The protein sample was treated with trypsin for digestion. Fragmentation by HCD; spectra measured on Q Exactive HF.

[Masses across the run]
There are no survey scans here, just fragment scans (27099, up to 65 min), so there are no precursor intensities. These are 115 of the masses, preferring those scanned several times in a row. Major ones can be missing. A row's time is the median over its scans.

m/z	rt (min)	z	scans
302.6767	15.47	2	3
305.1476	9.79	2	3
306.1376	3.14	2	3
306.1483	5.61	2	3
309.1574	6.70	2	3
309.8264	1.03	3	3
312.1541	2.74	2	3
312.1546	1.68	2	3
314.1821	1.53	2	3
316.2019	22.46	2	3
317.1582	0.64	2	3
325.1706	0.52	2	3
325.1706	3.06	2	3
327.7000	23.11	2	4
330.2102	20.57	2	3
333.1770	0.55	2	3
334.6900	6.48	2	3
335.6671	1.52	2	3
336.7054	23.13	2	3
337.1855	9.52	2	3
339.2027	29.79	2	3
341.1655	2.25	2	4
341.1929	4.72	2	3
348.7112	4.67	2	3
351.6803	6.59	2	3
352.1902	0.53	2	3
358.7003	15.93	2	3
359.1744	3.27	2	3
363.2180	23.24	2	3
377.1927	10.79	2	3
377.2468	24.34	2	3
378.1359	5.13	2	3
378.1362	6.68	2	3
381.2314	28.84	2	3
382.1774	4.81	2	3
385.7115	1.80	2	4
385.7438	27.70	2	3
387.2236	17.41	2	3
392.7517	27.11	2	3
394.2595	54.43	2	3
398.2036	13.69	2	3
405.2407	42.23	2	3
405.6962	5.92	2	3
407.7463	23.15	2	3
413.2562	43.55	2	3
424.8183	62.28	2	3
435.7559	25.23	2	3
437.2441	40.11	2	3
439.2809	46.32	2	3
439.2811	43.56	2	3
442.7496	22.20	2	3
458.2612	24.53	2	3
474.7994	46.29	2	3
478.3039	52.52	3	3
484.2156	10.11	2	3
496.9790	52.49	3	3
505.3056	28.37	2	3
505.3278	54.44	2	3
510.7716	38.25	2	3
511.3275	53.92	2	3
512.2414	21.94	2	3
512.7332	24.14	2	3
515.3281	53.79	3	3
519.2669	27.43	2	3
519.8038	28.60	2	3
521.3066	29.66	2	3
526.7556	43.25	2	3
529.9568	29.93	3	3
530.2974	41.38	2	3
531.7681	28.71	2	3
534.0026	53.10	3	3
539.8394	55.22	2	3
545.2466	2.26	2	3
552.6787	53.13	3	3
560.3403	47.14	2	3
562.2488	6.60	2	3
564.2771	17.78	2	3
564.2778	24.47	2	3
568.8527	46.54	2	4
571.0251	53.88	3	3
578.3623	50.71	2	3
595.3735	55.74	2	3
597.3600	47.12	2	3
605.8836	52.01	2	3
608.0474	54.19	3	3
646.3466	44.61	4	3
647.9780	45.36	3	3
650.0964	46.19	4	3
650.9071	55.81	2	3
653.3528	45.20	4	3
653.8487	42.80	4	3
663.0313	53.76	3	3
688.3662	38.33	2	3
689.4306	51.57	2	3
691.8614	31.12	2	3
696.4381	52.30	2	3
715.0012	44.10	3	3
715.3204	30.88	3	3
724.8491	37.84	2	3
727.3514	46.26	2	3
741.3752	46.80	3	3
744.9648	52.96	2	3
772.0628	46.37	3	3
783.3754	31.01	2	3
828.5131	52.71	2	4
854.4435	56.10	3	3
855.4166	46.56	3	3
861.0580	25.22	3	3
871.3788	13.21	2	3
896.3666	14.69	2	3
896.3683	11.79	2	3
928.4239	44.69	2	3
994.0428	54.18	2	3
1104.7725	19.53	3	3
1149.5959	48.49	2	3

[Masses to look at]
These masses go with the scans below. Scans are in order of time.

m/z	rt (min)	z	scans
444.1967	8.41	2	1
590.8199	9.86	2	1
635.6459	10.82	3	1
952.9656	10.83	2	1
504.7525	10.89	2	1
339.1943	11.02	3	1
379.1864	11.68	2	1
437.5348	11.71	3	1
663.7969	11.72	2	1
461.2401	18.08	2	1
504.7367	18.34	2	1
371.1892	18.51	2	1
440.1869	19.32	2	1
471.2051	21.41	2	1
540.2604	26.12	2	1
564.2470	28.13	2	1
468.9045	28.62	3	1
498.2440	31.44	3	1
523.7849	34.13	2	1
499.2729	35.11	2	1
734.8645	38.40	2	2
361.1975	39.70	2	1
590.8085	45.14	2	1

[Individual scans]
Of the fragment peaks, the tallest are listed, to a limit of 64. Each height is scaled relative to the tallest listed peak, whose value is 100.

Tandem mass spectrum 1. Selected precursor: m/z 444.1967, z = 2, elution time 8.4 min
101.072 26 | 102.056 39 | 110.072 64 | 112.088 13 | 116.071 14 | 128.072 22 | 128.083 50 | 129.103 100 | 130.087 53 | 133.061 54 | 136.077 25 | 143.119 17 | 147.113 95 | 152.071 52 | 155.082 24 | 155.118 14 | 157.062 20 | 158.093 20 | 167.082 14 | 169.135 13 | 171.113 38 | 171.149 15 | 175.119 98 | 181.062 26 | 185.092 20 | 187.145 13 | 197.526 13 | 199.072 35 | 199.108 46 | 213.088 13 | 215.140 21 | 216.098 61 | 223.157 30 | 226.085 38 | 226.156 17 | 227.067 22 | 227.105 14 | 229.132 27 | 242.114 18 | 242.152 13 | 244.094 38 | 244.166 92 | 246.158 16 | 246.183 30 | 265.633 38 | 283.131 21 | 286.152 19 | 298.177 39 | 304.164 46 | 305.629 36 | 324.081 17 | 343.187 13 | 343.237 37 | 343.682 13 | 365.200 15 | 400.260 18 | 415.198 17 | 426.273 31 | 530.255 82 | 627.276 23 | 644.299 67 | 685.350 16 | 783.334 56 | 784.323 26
Fragment assignments:
immonium E	102.056
immonium R-NH3	112.088
y1-NH3	158.093
y1	175.119
a2	216.098
b2-H2O	226.085
b2-NH3	227.067
b2	244.094
y4 2+	265.633
y2-H2O	286.152
y2	304.164
y3-H2O	415.198
y4	530.255
y5-NH3	627.276
y5	644.299
Best match: NENPEER (90%)

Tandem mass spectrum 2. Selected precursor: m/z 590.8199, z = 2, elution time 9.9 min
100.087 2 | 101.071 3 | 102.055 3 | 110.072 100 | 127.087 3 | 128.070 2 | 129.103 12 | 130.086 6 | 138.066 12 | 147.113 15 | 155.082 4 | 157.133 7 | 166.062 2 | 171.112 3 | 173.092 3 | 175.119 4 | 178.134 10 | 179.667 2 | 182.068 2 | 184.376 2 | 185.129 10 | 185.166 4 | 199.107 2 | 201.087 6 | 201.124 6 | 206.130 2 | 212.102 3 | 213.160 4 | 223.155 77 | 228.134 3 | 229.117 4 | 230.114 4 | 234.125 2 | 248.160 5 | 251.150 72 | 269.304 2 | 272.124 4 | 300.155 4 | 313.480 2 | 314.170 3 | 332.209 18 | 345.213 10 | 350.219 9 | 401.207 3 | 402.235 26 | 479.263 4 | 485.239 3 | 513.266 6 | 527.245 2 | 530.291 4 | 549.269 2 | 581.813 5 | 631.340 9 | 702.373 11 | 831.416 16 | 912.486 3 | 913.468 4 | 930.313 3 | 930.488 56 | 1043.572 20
Fragment assignments:
immonium Q	101.071
immonium E	102.055
immonium H	110.072
GP-CO internal	127.087
y1-H2O	129.103
y1-NH3	130.086
y1	147.113
GP internal	155.082
PT-CO internal	171.112
AT internal	173.092
LV-CO internal	185.166
PT internal	199.107
EA internal	201.087
VE-CO internal	201.124
TQ-H2O internal	212.102
LV internal	213.160
a2	223.155
VE internal	229.117
TQ internal	230.114
y2	248.160
b2	251.150
VEA internal	300.155
b3-H2O	332.209
y3	345.213
b3	350.219
y4	402.235
b4	479.263
y5-NH3	513.266
y5	530.291
parent-H2O 2+	581.813
y6	631.340
y7	702.373
y8	831.416
y9-H2O	912.486
y9-NH3	913.468
y9	930.488
y10	1043.572
Best match: HLVEATQGPTK (99%)

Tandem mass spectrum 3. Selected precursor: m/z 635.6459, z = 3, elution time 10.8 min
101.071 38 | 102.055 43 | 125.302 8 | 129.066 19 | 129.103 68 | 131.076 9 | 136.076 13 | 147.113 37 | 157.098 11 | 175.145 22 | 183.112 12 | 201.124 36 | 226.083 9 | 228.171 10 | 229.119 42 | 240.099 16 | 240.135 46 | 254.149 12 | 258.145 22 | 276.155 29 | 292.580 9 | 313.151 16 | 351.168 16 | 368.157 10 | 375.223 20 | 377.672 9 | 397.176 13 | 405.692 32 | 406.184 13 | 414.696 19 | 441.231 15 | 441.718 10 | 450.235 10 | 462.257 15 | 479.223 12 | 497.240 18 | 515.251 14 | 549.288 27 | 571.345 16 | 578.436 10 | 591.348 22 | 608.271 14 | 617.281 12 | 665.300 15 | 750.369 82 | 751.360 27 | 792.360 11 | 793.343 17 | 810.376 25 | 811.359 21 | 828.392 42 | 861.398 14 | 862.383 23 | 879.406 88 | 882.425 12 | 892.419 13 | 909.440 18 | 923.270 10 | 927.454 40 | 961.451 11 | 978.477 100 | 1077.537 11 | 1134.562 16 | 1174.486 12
Fragment assignments:
immonium Q	101.071
a1	102.055
y1-H2O	129.103
y1	147.113
GV internal	157.098
VE-CO internal	201.124
VE internal	229.119
b2-H2O	240.135
b2	258.145
y2	276.155
b5-H2O 2+	313.151
y3	375.223
b6-NH3 2+	377.672
b7-H2O 2+	405.692
b7-NH3 2+	406.184
b7 2+	414.696
y4	462.257
b4-H2O	497.240
b4	515.251
y5	549.288
y7	750.369
y14-NH3 2+	751.360
b7-H2O	810.376
b7-NH3	811.359
b7	828.392
y8-H2O	861.398
y8-NH3	862.383
y8	879.406
b8-H2O	909.440
b8	927.454
y9-NH3	961.451
y9	978.477
y10	1077.537
y11	1134.562
Best match: EKEQQQGVVENSSSVEK (99%)

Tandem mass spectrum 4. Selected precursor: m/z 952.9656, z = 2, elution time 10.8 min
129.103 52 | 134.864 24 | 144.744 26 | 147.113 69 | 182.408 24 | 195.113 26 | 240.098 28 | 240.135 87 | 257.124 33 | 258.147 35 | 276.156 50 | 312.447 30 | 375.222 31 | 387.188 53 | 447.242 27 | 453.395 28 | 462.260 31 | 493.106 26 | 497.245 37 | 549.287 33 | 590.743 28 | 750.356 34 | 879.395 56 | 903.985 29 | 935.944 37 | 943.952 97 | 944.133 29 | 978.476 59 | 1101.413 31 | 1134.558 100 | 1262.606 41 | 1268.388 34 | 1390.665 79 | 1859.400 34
The same neutral mass as scan 3, at another charge and at about the same time. Shared peaks include scan 3's y2, y3, y4, y5, y7, y8, y9 and y11.
Fragment assignments:
y1-H2O	129.103
y1	147.113
b2-H2O	240.135
QQ internal	257.124
b2	258.147
y2	276.156
y3	375.222
b3	387.188
y4	462.260
b4-H2O	497.245
y5	549.287
y7	750.356
y8	879.395
parent-H2O 2+	943.952
y9	978.476
y11	1134.558
y12	1262.606
y13	1390.665
Best match: EKEQQQGVVENSSSVEK (99%)

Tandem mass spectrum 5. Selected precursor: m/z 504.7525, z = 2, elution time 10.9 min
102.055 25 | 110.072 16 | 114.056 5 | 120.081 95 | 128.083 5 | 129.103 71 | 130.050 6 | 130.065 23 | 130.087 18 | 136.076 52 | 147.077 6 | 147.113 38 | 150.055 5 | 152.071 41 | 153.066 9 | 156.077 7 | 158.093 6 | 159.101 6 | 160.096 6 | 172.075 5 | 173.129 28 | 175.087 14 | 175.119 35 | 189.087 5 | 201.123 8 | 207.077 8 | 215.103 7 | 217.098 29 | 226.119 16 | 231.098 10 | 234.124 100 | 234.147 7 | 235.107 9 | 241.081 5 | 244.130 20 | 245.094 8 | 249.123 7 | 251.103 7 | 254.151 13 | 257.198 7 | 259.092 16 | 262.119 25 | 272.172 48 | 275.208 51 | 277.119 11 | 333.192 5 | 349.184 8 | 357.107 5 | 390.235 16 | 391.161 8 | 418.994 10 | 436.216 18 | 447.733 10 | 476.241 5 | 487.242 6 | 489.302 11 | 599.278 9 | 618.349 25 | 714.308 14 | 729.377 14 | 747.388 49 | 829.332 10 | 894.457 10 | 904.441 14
Fragment assignments:
immonium E	102.055
immonium F	120.081
y1-H2O	129.103
y1-NH3	130.087
y1	147.113
VD internal	215.103
EE-CO internal	231.098
a2	234.124
EE-H2O internal	241.081
DK internal	244.130
b2-NH3	245.094
FE-CO internal	249.123
y2-H2O	257.198
EE internal	259.092
b2	262.119
y2	275.208
FE internal	277.119
y3	390.235
b3	391.161
y7 2+	447.733
y4	489.302
y5	618.349
y6-H2O	729.377
y6	747.388
y7	894.457
Best match: NFEEVDKK (99%)

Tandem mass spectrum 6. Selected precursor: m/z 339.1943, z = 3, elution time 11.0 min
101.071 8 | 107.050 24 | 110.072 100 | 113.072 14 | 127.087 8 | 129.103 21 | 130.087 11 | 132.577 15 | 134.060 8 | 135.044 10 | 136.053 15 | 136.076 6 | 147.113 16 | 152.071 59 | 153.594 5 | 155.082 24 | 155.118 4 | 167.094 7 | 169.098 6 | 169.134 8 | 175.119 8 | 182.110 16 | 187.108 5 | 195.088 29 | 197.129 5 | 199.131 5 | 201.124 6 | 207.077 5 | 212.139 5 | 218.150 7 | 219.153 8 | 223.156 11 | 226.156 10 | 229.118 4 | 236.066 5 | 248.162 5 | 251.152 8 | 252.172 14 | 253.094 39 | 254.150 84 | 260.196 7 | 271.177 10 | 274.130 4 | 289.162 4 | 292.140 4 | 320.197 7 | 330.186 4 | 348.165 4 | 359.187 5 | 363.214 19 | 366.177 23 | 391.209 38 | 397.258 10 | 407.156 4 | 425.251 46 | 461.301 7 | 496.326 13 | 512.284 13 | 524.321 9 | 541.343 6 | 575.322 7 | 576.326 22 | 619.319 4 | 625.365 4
Fragment assignments:
immonium H	110.072
y1-H2O	129.103
y1-NH3	130.087
y1	147.113
a2	167.094
b2	195.088
y3 2+	199.131
GPV internal	254.150
y2	260.196
b3-H2O	274.130
b3	292.140
a4	363.214
IDH internal	366.177
b4	391.209
y3	397.258
y4	512.284
b6	619.319
y5	625.365
Best match: HGPVIDHIK (99%)

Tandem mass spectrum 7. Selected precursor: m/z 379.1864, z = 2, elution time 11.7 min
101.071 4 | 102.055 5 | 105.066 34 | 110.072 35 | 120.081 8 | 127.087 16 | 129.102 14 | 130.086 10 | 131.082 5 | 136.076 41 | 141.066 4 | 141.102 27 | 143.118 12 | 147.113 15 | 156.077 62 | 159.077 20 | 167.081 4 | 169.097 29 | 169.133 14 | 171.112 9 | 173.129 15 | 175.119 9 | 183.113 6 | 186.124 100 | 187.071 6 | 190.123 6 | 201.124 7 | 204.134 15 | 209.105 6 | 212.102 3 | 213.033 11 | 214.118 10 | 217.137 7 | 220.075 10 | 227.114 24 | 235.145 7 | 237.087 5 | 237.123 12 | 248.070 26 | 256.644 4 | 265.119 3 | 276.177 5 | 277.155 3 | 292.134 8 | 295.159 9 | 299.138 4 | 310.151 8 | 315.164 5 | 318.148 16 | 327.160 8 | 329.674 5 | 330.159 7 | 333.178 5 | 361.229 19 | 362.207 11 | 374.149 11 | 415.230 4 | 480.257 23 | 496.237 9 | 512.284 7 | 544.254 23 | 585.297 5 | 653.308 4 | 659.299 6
Fragment assignments:
immonium H	110.072
y1	156.077
a2	186.124
y2-H2O	209.105
b2	214.118
y2	227.114
y3-CH4SO	310.151
GIM[Oxidation] internal	318.148
y3	374.149
y5-CH4SO	480.257
y5	544.254
Best match: NVGIM[Oxidation]AH (95%)

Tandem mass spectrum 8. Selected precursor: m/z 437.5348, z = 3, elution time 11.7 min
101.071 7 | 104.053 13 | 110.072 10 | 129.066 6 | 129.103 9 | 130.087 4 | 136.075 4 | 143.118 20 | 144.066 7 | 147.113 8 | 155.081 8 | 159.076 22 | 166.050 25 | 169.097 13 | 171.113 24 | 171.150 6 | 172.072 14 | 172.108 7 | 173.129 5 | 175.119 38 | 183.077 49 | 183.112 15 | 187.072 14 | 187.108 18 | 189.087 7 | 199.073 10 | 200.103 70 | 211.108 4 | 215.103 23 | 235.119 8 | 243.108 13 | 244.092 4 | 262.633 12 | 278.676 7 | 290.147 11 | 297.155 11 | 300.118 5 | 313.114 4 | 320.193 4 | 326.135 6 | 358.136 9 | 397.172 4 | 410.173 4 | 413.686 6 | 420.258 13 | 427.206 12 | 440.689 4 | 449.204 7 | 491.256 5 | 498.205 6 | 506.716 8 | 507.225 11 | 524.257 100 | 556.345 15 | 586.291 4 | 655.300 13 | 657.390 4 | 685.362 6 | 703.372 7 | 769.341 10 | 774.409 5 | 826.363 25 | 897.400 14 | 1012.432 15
Fragment assignments:
immonium Q	101.071
immonium M	104.053
immonium H	110.072
AG internal	129.066
DA-CO internal	159.076
GN internal	172.072
a2	172.108
y1	175.119
b2-NH3	183.077
DA internal	187.072
VD-CO internal	187.108
b2	200.103
VD internal	215.103
PH internal	235.119
AGN internal	243.108
DAG internal	244.092
y4 2+	262.633
y2	290.147
DAGN internal	358.136
b4-NH3	397.172
y7 2+	413.686
y3	427.206
y8-NH3 2+	440.689
y8 2+	449.204
y9-NH3 2+	498.205
y9 2+	506.716
y4	524.257
y5	655.300
y6	769.341
y7	826.363
y8	897.400
y9	1012.432
Best match: AQVDAGNMPHDR (99%)

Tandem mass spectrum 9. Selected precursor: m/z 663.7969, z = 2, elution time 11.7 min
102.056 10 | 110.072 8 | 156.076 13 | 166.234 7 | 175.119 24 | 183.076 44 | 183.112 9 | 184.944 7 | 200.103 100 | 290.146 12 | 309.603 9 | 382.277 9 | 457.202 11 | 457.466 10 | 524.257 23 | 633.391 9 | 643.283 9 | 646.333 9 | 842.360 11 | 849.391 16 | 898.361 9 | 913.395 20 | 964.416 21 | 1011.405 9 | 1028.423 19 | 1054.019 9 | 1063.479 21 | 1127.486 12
Compared with scan 8, the neutral mass is about 16.00 Da heavier. Shared peaks include scan 8's b2, y1, y2 and y4. Moved by the same mass, divided by the ion's charge: that scan's y7 to 842.360, y8 to 913.395, y8 2+ to 457.202, y9 to 1028.423.
Fragment assignments:
immonium H	110.072
y1	175.119
b2-NH3	183.076
b2	200.103
y2	290.146
y8 2+	457.202
y4	524.257
y7	842.360
y8	913.395
y9-NH3	1011.405
y9	1028.423
y10	1127.486
Best match: AQVDAGNM[Oxidation]PHDR (99%)

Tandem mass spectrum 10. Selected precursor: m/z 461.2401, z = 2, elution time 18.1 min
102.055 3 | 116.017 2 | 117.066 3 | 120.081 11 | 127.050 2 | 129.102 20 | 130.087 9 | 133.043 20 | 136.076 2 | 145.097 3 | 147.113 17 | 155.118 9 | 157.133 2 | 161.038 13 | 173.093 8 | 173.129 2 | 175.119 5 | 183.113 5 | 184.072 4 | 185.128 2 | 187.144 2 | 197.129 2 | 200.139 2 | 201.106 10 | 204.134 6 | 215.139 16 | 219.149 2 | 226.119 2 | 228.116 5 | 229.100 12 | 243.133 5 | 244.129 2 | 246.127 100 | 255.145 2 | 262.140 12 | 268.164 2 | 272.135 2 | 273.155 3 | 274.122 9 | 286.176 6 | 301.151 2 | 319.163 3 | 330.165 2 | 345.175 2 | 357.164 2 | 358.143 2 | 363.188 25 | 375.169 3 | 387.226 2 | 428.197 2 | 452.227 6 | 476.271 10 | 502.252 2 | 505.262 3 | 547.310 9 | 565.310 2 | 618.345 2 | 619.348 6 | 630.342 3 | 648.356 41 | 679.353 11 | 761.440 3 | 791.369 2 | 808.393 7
Fragment assignments:
y1-H2O	129.102
y1-NH3	130.087
a1	133.043
TA-CO internal	145.097
y1	147.113
AI-CO internal	157.133
TA internal	173.093
AI internal	185.128
IT-CO internal	187.144
IT-H2O internal	197.129
IT internal	215.139
y2-H2O	244.129
a2	246.127
y2	262.140
ITA-H2O internal	268.164
b2	274.122
ITA internal	286.176
ITD internal	330.165
y3-H2O	345.175
y3	363.188
b3	375.169
TAIT internal	387.226
b4-H2O	428.197
y4	476.271
y5	547.310
y6-H2O	630.342
y6	648.356
y7	761.440
Best match: C[Carbamidomethyl]ITAITDK (99%)

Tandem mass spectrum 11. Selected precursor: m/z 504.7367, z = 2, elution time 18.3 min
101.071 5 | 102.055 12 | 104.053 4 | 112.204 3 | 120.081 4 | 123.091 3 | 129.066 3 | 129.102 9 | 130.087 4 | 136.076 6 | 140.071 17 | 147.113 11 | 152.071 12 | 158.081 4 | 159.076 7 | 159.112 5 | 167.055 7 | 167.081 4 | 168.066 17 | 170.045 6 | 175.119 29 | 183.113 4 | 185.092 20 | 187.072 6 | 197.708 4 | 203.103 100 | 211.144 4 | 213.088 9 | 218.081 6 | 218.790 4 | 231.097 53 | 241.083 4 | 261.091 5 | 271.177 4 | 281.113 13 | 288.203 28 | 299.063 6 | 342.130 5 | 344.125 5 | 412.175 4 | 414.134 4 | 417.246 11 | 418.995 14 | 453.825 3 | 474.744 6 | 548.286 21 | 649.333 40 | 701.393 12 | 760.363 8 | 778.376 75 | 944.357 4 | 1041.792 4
Fragment assignments:
immonium E	102.055
immonium M	104.053
y1	175.119
a2	203.103
b2-H2O	213.088
b2	231.097
ME internal	261.091
y2-NH3	271.177
y2	288.203
b3-H2O	342.130
y3	417.246
y4	548.286
y5	649.333
y6-H2O	760.363
y6	778.376
Best match: TEETMEIR (99%)

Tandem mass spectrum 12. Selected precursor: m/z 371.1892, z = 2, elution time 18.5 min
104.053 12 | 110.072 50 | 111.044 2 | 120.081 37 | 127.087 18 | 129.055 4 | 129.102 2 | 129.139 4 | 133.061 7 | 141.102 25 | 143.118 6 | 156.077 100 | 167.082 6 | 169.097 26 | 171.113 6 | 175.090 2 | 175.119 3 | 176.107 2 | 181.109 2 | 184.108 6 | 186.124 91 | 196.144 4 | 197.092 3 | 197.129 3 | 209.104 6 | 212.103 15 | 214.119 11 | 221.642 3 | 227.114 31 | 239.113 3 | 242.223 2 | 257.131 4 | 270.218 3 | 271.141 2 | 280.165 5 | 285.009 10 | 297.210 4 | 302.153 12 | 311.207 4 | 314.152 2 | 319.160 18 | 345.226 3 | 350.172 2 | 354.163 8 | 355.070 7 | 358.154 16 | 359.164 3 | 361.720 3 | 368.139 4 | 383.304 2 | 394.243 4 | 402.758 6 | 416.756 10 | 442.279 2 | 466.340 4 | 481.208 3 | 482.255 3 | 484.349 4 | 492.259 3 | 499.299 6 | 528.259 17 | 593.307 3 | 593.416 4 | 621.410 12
Compared with scan 7, this peptide measures about 15.99 Da lighter. Shared peaks include that scan's b2, y1 and y2. Moved by the same mass: that scan's y3 to 358.154, y5 to 528.259.
Fragment assignments:
immonium M	104.053
immonium H	110.072
GI-CO internal	143.118
y1	156.077
GI internal	171.113
a2	186.124
b2-NH3	197.092
y2-H2O	209.104
b2	214.119
y2	227.114
b3	271.141
GIM internal	302.153
y3	358.154
y5	528.259
Best match: NVGIMAH (90%)

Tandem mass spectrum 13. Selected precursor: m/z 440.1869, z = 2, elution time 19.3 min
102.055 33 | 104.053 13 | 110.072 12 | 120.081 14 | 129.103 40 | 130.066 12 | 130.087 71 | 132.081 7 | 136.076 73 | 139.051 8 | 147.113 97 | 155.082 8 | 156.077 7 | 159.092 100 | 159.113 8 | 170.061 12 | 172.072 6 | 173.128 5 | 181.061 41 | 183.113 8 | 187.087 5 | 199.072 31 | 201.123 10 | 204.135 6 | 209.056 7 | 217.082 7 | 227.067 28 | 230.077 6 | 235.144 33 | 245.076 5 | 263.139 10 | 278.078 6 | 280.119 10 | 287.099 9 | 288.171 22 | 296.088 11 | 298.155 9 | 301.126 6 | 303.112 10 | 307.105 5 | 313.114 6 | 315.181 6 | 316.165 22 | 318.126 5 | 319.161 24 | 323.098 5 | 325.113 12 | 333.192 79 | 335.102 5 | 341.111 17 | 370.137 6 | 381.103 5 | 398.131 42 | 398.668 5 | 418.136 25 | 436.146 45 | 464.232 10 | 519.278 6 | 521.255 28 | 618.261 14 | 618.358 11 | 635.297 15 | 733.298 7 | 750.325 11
Fragment assignments:
a1	102.055
immonium M	104.053
y1-H2O	129.103
y1-NH3	130.087
y1	147.113
immonium W	159.092
NG internal	172.072
a2	217.082
b2-H2O	227.067
DN internal	230.077
b2	245.076
DNG internal	287.099
NGM internal	303.112
y2-H2O	315.181
y2-NH3	316.165
MW internal	318.126
y2	333.192
b3-H2O	341.111
b4-H2O	398.131
DNGM internal	418.136
y3	464.232
y4	521.255
y5	635.297
y6-NH3	733.298
y6	750.325
Best match: EDNGMWK (99%)

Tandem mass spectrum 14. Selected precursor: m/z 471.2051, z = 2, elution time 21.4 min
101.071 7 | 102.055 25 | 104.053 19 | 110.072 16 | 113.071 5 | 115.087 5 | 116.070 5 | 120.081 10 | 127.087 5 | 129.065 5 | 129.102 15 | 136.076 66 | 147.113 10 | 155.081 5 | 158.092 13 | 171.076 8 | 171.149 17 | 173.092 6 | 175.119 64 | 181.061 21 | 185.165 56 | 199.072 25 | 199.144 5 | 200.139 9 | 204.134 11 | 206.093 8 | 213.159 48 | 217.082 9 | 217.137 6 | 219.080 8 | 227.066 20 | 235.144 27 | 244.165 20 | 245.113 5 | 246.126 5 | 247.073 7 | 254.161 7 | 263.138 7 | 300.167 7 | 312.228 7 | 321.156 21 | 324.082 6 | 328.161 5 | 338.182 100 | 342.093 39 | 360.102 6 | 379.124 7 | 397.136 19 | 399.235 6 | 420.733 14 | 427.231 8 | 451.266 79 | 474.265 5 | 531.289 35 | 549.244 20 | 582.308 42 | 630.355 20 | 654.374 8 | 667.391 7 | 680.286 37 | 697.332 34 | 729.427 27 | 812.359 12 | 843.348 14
Fragment assignments:
a1	102.055
immonium M	104.053
immonium Y	136.076
y1-NH3	158.092
y1	175.119
a2	217.082
DM-CO internal	219.080
b2-H2O	227.066
DM internal	247.073
y2-NH3	321.156
y2	338.182
b3-H2O	342.093
b3	360.102
y3	451.266
y4	582.308
y5	697.332
y6	812.359
Best match: EDDMIYR (99%)

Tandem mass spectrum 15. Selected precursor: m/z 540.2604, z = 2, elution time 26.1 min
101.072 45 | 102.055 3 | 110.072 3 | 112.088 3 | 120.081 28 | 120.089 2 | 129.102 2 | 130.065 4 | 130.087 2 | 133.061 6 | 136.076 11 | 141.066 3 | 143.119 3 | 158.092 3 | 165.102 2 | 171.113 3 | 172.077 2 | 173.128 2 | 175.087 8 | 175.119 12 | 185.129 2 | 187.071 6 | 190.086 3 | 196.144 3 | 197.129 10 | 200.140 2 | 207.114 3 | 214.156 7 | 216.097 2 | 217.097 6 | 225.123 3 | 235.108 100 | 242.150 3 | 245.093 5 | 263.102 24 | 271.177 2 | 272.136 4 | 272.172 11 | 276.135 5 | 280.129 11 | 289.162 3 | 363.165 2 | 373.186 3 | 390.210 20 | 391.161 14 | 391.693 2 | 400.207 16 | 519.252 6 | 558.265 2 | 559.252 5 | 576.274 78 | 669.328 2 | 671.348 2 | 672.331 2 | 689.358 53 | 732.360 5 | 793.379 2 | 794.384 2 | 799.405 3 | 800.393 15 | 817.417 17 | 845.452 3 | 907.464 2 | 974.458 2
Fragment assignments:
immonium Q	101.072
immonium E	102.055
immonium R-NH3	112.088
immonium F	120.081
LG-CO internal	143.119
y1-NH3	158.092
LG internal	171.113
y1	175.119
GE internal	187.071
QL-CO internal	214.156
TN internal	216.097
a2	235.108
QL internal	242.150
b2-H2O	245.093
b2	263.102
y2-NH3	272.136
FQ internal	276.135
y5-NH3 2+	280.129
y2	289.162
a3	363.165
y3-NH3	373.186
y3	390.210
b3	391.161
y7-H2O 2+	400.207
y4	519.252
y5-H2O	558.265
y5-NH3	559.252
y5	576.274
y6-H2O	671.348
y6-NH3	672.331
y6	689.358
y7-H2O	799.405
y7-NH3	800.393
y7	817.417
Best match: DFQLGETNR (99%)

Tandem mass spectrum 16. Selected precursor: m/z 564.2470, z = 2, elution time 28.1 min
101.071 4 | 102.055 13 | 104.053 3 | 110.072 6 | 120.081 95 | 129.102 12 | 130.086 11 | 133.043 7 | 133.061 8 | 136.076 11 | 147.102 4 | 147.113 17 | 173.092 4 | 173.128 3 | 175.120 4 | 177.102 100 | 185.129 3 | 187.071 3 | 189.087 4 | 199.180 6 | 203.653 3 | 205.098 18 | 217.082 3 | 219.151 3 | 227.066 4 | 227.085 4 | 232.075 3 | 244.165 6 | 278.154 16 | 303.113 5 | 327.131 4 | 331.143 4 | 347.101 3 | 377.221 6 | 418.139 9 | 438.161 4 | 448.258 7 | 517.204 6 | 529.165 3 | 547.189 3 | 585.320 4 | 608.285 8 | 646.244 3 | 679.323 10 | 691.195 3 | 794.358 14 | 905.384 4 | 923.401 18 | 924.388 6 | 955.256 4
Fragment assignments:
immonium E	102.055
immonium M	104.053
immonium F	120.081
y1-H2O	129.102
y1-NH3	130.086
immonium C(cam)	133.043
y1	147.113
a2	177.102
DA internal	187.071
b2	205.098
AC[Carbamidomethyl] internal	232.075
y2	278.154
AC[Carbamidomethyl]A internal	303.113
C[Carbamidomethyl]AV internal	331.143
DAC[Carbamidomethyl] internal	347.101
y3	377.221
DAC[Carbamidomethyl]A internal	418.139
y4	448.258
y5	608.285
y6	679.323
y7	794.358
y8-H2O	905.384
y8	923.401
Best match: GFEDAC[Carbamidomethyl]AVMK (99%)

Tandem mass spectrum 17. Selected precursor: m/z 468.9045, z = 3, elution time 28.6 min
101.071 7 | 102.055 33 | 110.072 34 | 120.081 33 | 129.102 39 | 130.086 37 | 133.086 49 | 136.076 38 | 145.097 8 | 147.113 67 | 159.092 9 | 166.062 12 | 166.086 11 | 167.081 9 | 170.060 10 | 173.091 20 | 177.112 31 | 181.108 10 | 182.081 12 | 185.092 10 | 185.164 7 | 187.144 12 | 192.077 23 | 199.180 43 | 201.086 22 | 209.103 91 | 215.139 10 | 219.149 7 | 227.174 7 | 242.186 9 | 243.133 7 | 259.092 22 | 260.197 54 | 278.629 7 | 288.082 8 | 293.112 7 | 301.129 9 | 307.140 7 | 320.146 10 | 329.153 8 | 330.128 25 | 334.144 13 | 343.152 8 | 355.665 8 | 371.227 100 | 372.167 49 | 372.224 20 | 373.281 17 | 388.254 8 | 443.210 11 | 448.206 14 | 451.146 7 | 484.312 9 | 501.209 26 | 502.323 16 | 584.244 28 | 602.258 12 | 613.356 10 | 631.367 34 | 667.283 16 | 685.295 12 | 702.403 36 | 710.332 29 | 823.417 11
Fragment assignments:
immonium E	102.055
immonium H	110.072
y1-H2O	129.102
y1-NH3	130.086
immonium Y	136.076
TA-CO internal	145.097
y1	147.113
TA internal	173.091
a2	181.108
y3 2+	187.144
IL-CO internal	199.180
AE internal	201.086
b2	209.103
EI-CO internal	215.139
IL internal	227.174
y2-H2O	242.186
EI internal	243.133
EE internal	259.092
y2	260.197
YE internal	293.112
HY internal	301.129
AEE internal	330.128
b6-H2O 2+	343.152
b3	372.167
y3	373.281
AEEI internal	443.210
y4-H2O	484.312
b4	501.209
y4	502.323
b5-H2O	584.244
b5	602.258
y5-H2O	613.356
y5	631.367
b6-H2O	685.295
y6	702.403
Best match: AHYETTAEEILK (99%)

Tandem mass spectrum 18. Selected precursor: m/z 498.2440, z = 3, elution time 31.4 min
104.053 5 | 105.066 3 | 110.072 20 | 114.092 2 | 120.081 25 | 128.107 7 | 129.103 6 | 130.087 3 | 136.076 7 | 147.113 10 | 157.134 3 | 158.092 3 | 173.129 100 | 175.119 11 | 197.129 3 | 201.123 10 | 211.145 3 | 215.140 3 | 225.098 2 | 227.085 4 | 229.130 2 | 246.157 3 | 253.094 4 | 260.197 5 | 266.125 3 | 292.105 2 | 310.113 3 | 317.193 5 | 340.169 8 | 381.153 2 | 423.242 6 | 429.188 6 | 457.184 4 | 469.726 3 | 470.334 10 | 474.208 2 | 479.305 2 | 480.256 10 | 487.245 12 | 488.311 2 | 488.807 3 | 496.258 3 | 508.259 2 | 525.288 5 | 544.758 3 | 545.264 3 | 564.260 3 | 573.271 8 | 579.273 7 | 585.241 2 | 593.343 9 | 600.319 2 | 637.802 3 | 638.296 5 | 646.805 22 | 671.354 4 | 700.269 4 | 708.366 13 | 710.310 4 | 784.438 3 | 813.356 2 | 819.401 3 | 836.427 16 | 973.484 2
Fragment assignments:
immonium H	110.072
immonium F	120.081
immonium Y	136.076
y1-NH3	158.092
a2	173.129
y1	175.119
b2	201.123
DH-CO internal	225.098
y2-NH3	229.130
y2	246.157
DH internal	253.094
HQ internal	266.125
GDH internal	310.113
y3	317.193
DHQ internal	381.153
FGDH internal	457.184
y4	480.256
y8 2+	487.245
y9 2+	544.758
y9 2+ iso1	545.264
y10-H2O 2+	564.260
y10 2+	573.271
y5	593.343
y11-H2O 2+	637.802
y11-NH3 2+	638.296
y11 2+	646.805
y6	708.366
y7-NH3	819.401
y7	836.427
y8	973.484
Best match: SIFGDHQDIYAAR (99%)

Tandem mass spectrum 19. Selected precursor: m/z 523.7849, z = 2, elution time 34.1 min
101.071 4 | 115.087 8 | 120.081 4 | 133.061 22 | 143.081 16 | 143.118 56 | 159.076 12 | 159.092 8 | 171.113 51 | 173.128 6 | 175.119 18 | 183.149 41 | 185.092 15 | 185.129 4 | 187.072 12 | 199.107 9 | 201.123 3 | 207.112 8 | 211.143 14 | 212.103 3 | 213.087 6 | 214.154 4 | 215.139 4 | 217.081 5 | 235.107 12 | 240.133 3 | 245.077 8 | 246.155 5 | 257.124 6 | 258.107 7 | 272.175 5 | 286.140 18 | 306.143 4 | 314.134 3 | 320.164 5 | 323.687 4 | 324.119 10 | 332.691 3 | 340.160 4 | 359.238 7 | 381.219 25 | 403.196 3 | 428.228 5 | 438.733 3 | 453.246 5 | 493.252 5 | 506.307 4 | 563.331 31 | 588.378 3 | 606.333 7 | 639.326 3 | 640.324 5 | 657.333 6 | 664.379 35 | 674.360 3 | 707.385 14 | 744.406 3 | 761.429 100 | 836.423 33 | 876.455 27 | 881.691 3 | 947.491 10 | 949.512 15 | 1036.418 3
Fragment assignments:
immonium F	120.081
a2	143.118
TG internal	159.076
b2	171.113
y1	175.119
DP-CO internal	185.092
LA internal	185.129
AD internal	187.072
PT internal	199.107
DP internal	213.087
y2	246.155
b3	286.140
TGF internal	306.143
DPT internal	314.134
y6-H2O 2+	323.687
y6 2+	332.691
y3	359.238
y7 2+	381.219
PTGF internal	403.196
y8 2+	438.733
y4	506.307
y5	563.331
y6	664.379
y7-NH3	744.406
y7	761.429
y8	876.455
y9	947.491
Best match: VADPTGFLAR (99%)

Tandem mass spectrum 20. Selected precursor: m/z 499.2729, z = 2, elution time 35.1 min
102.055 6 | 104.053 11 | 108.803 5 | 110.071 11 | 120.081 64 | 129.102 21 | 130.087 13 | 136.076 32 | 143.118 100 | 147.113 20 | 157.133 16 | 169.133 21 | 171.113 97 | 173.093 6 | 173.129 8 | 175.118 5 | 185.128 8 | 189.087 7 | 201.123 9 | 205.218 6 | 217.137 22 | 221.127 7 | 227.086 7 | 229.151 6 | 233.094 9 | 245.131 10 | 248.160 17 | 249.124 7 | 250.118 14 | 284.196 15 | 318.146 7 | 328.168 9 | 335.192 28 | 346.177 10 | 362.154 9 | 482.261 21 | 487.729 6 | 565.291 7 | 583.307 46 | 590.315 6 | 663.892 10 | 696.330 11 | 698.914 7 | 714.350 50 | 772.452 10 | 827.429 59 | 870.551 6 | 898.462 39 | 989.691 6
Fragment assignments:
immonium M	104.053
immonium F	120.081
y1-H2O	129.102
y1-NH3	130.087
a2	143.118
y1	147.113
AL-CO internal	157.133
b2	171.113
AL internal	185.128
ST internal	189.087
LM-CO internal	217.137
TF-CO internal	221.127
MT internal	233.094
LM internal	245.131
y2	248.160
TF internal	249.124
b3	284.196
LMT-H2O internal	328.168
y3	335.192
LMT internal	346.177
y4	482.261
y5-H2O	565.291
y5	583.307
y6-H2O	696.330
y6	714.350
y7	827.429
y8	898.462
Best match: VALMTFSTK (99%)

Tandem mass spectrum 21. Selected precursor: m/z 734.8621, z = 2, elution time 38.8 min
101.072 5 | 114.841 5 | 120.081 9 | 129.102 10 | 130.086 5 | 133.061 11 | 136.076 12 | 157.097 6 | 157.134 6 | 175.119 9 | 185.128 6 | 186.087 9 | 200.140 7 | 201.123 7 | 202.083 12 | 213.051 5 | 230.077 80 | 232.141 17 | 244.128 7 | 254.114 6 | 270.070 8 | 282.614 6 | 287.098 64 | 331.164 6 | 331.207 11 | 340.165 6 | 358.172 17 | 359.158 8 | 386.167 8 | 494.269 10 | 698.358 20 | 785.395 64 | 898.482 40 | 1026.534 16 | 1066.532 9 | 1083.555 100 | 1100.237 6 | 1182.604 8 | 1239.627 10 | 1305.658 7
Fragment assignments:
immonium Q	101.072
immonium F	120.081
GV-CO internal	129.102
immonium Y	136.076
GV internal	157.097
y1	175.119
GQ internal	186.087
IS internal	201.123
a2	202.083
b2-NH3	213.051
b2	230.077
y2	232.141
b3-NH3	270.070
b3	287.098
y3	331.207
a4	358.172
b4	386.167
y4	494.269
y6	698.358
y7	785.395
y8	898.482
y9	1026.534
y10-NH3	1066.532
y10	1083.555
y11	1182.604
y12	1239.627
Best match: NDGVGQISGFYVGR (99%)

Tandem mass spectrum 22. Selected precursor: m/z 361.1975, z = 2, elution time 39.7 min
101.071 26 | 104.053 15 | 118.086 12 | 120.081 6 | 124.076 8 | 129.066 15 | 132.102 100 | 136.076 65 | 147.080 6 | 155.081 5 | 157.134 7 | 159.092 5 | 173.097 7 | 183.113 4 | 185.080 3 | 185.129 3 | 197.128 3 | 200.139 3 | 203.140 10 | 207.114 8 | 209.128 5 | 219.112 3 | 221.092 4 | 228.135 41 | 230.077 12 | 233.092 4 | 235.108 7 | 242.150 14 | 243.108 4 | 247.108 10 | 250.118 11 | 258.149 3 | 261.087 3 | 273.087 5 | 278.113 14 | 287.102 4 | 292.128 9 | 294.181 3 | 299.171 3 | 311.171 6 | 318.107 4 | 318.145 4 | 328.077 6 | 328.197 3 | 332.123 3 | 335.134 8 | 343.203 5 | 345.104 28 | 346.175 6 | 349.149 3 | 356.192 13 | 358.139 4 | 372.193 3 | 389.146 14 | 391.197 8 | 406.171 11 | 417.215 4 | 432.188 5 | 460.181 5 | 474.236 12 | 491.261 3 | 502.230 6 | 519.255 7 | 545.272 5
Fragment assignments:
a2	101.071
b2	129.066
y1	132.102
immonium Y	136.076
y2-H2O	185.129
y2	203.140
b3	242.150
ALN internal	299.171
a4	328.197
NYA internal	349.149
b4	356.192
LNY internal	391.197
a5	491.261
b5-NH3	502.230
b5	519.255
Best match: GALNYAL (90%)

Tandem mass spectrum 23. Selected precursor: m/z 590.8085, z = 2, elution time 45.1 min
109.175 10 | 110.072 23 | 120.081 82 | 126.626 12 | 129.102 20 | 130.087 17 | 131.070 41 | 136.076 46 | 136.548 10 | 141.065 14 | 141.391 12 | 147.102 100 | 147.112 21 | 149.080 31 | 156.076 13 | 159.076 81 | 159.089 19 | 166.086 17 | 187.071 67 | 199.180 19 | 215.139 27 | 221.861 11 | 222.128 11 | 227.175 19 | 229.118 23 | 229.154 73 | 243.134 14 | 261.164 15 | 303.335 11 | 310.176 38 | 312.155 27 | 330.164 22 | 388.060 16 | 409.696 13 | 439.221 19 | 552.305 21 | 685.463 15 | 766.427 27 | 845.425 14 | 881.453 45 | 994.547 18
Fragment assignments:
y1-H2O	129.102
y1-NH3	130.087
immonium Y	136.076
y1	147.112
a2	159.076
b2	187.071
y2	310.176
IDT-H2O internal	312.155
IDT internal	330.164
y3	439.221
y4	552.305
y6	766.427
y7	881.453
y8	994.547
Best match: DAIDTLIEYK (99%)

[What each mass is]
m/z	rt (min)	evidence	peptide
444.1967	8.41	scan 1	NENPEER
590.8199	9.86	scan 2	HLVEATQGPTK
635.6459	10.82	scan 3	EKEQQQGVVENSSSVEK
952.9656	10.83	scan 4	EKEQQQGVVENSSSVEK
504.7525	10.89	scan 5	NFEEVDKK
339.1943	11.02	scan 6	HGPVIDHIK
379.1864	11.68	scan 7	NVGIM[Oxidation]AH
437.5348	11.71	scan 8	AQVDAGNMPHDR
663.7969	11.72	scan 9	AQVDAGNM[Oxidation]PHDR
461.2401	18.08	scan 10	C[Carbamidomethyl]ITAITDK
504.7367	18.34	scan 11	TEETMEIR
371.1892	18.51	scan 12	NVGIMAH
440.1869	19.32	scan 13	EDNGMWK
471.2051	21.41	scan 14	EDDMIYR
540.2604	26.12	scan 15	DFQLGETNR
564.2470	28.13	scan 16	GFEDAC[Carbamidomethyl]AVMK
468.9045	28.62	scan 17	AHYETTAEEILK
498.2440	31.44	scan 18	SIFGDHQDIYAAR
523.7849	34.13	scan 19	VADPTGFLAR
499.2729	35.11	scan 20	VALMTFSTK
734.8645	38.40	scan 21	NDGVGQISGFYVGR
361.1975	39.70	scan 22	GALNYAL
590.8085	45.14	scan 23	DAIDTLIEYK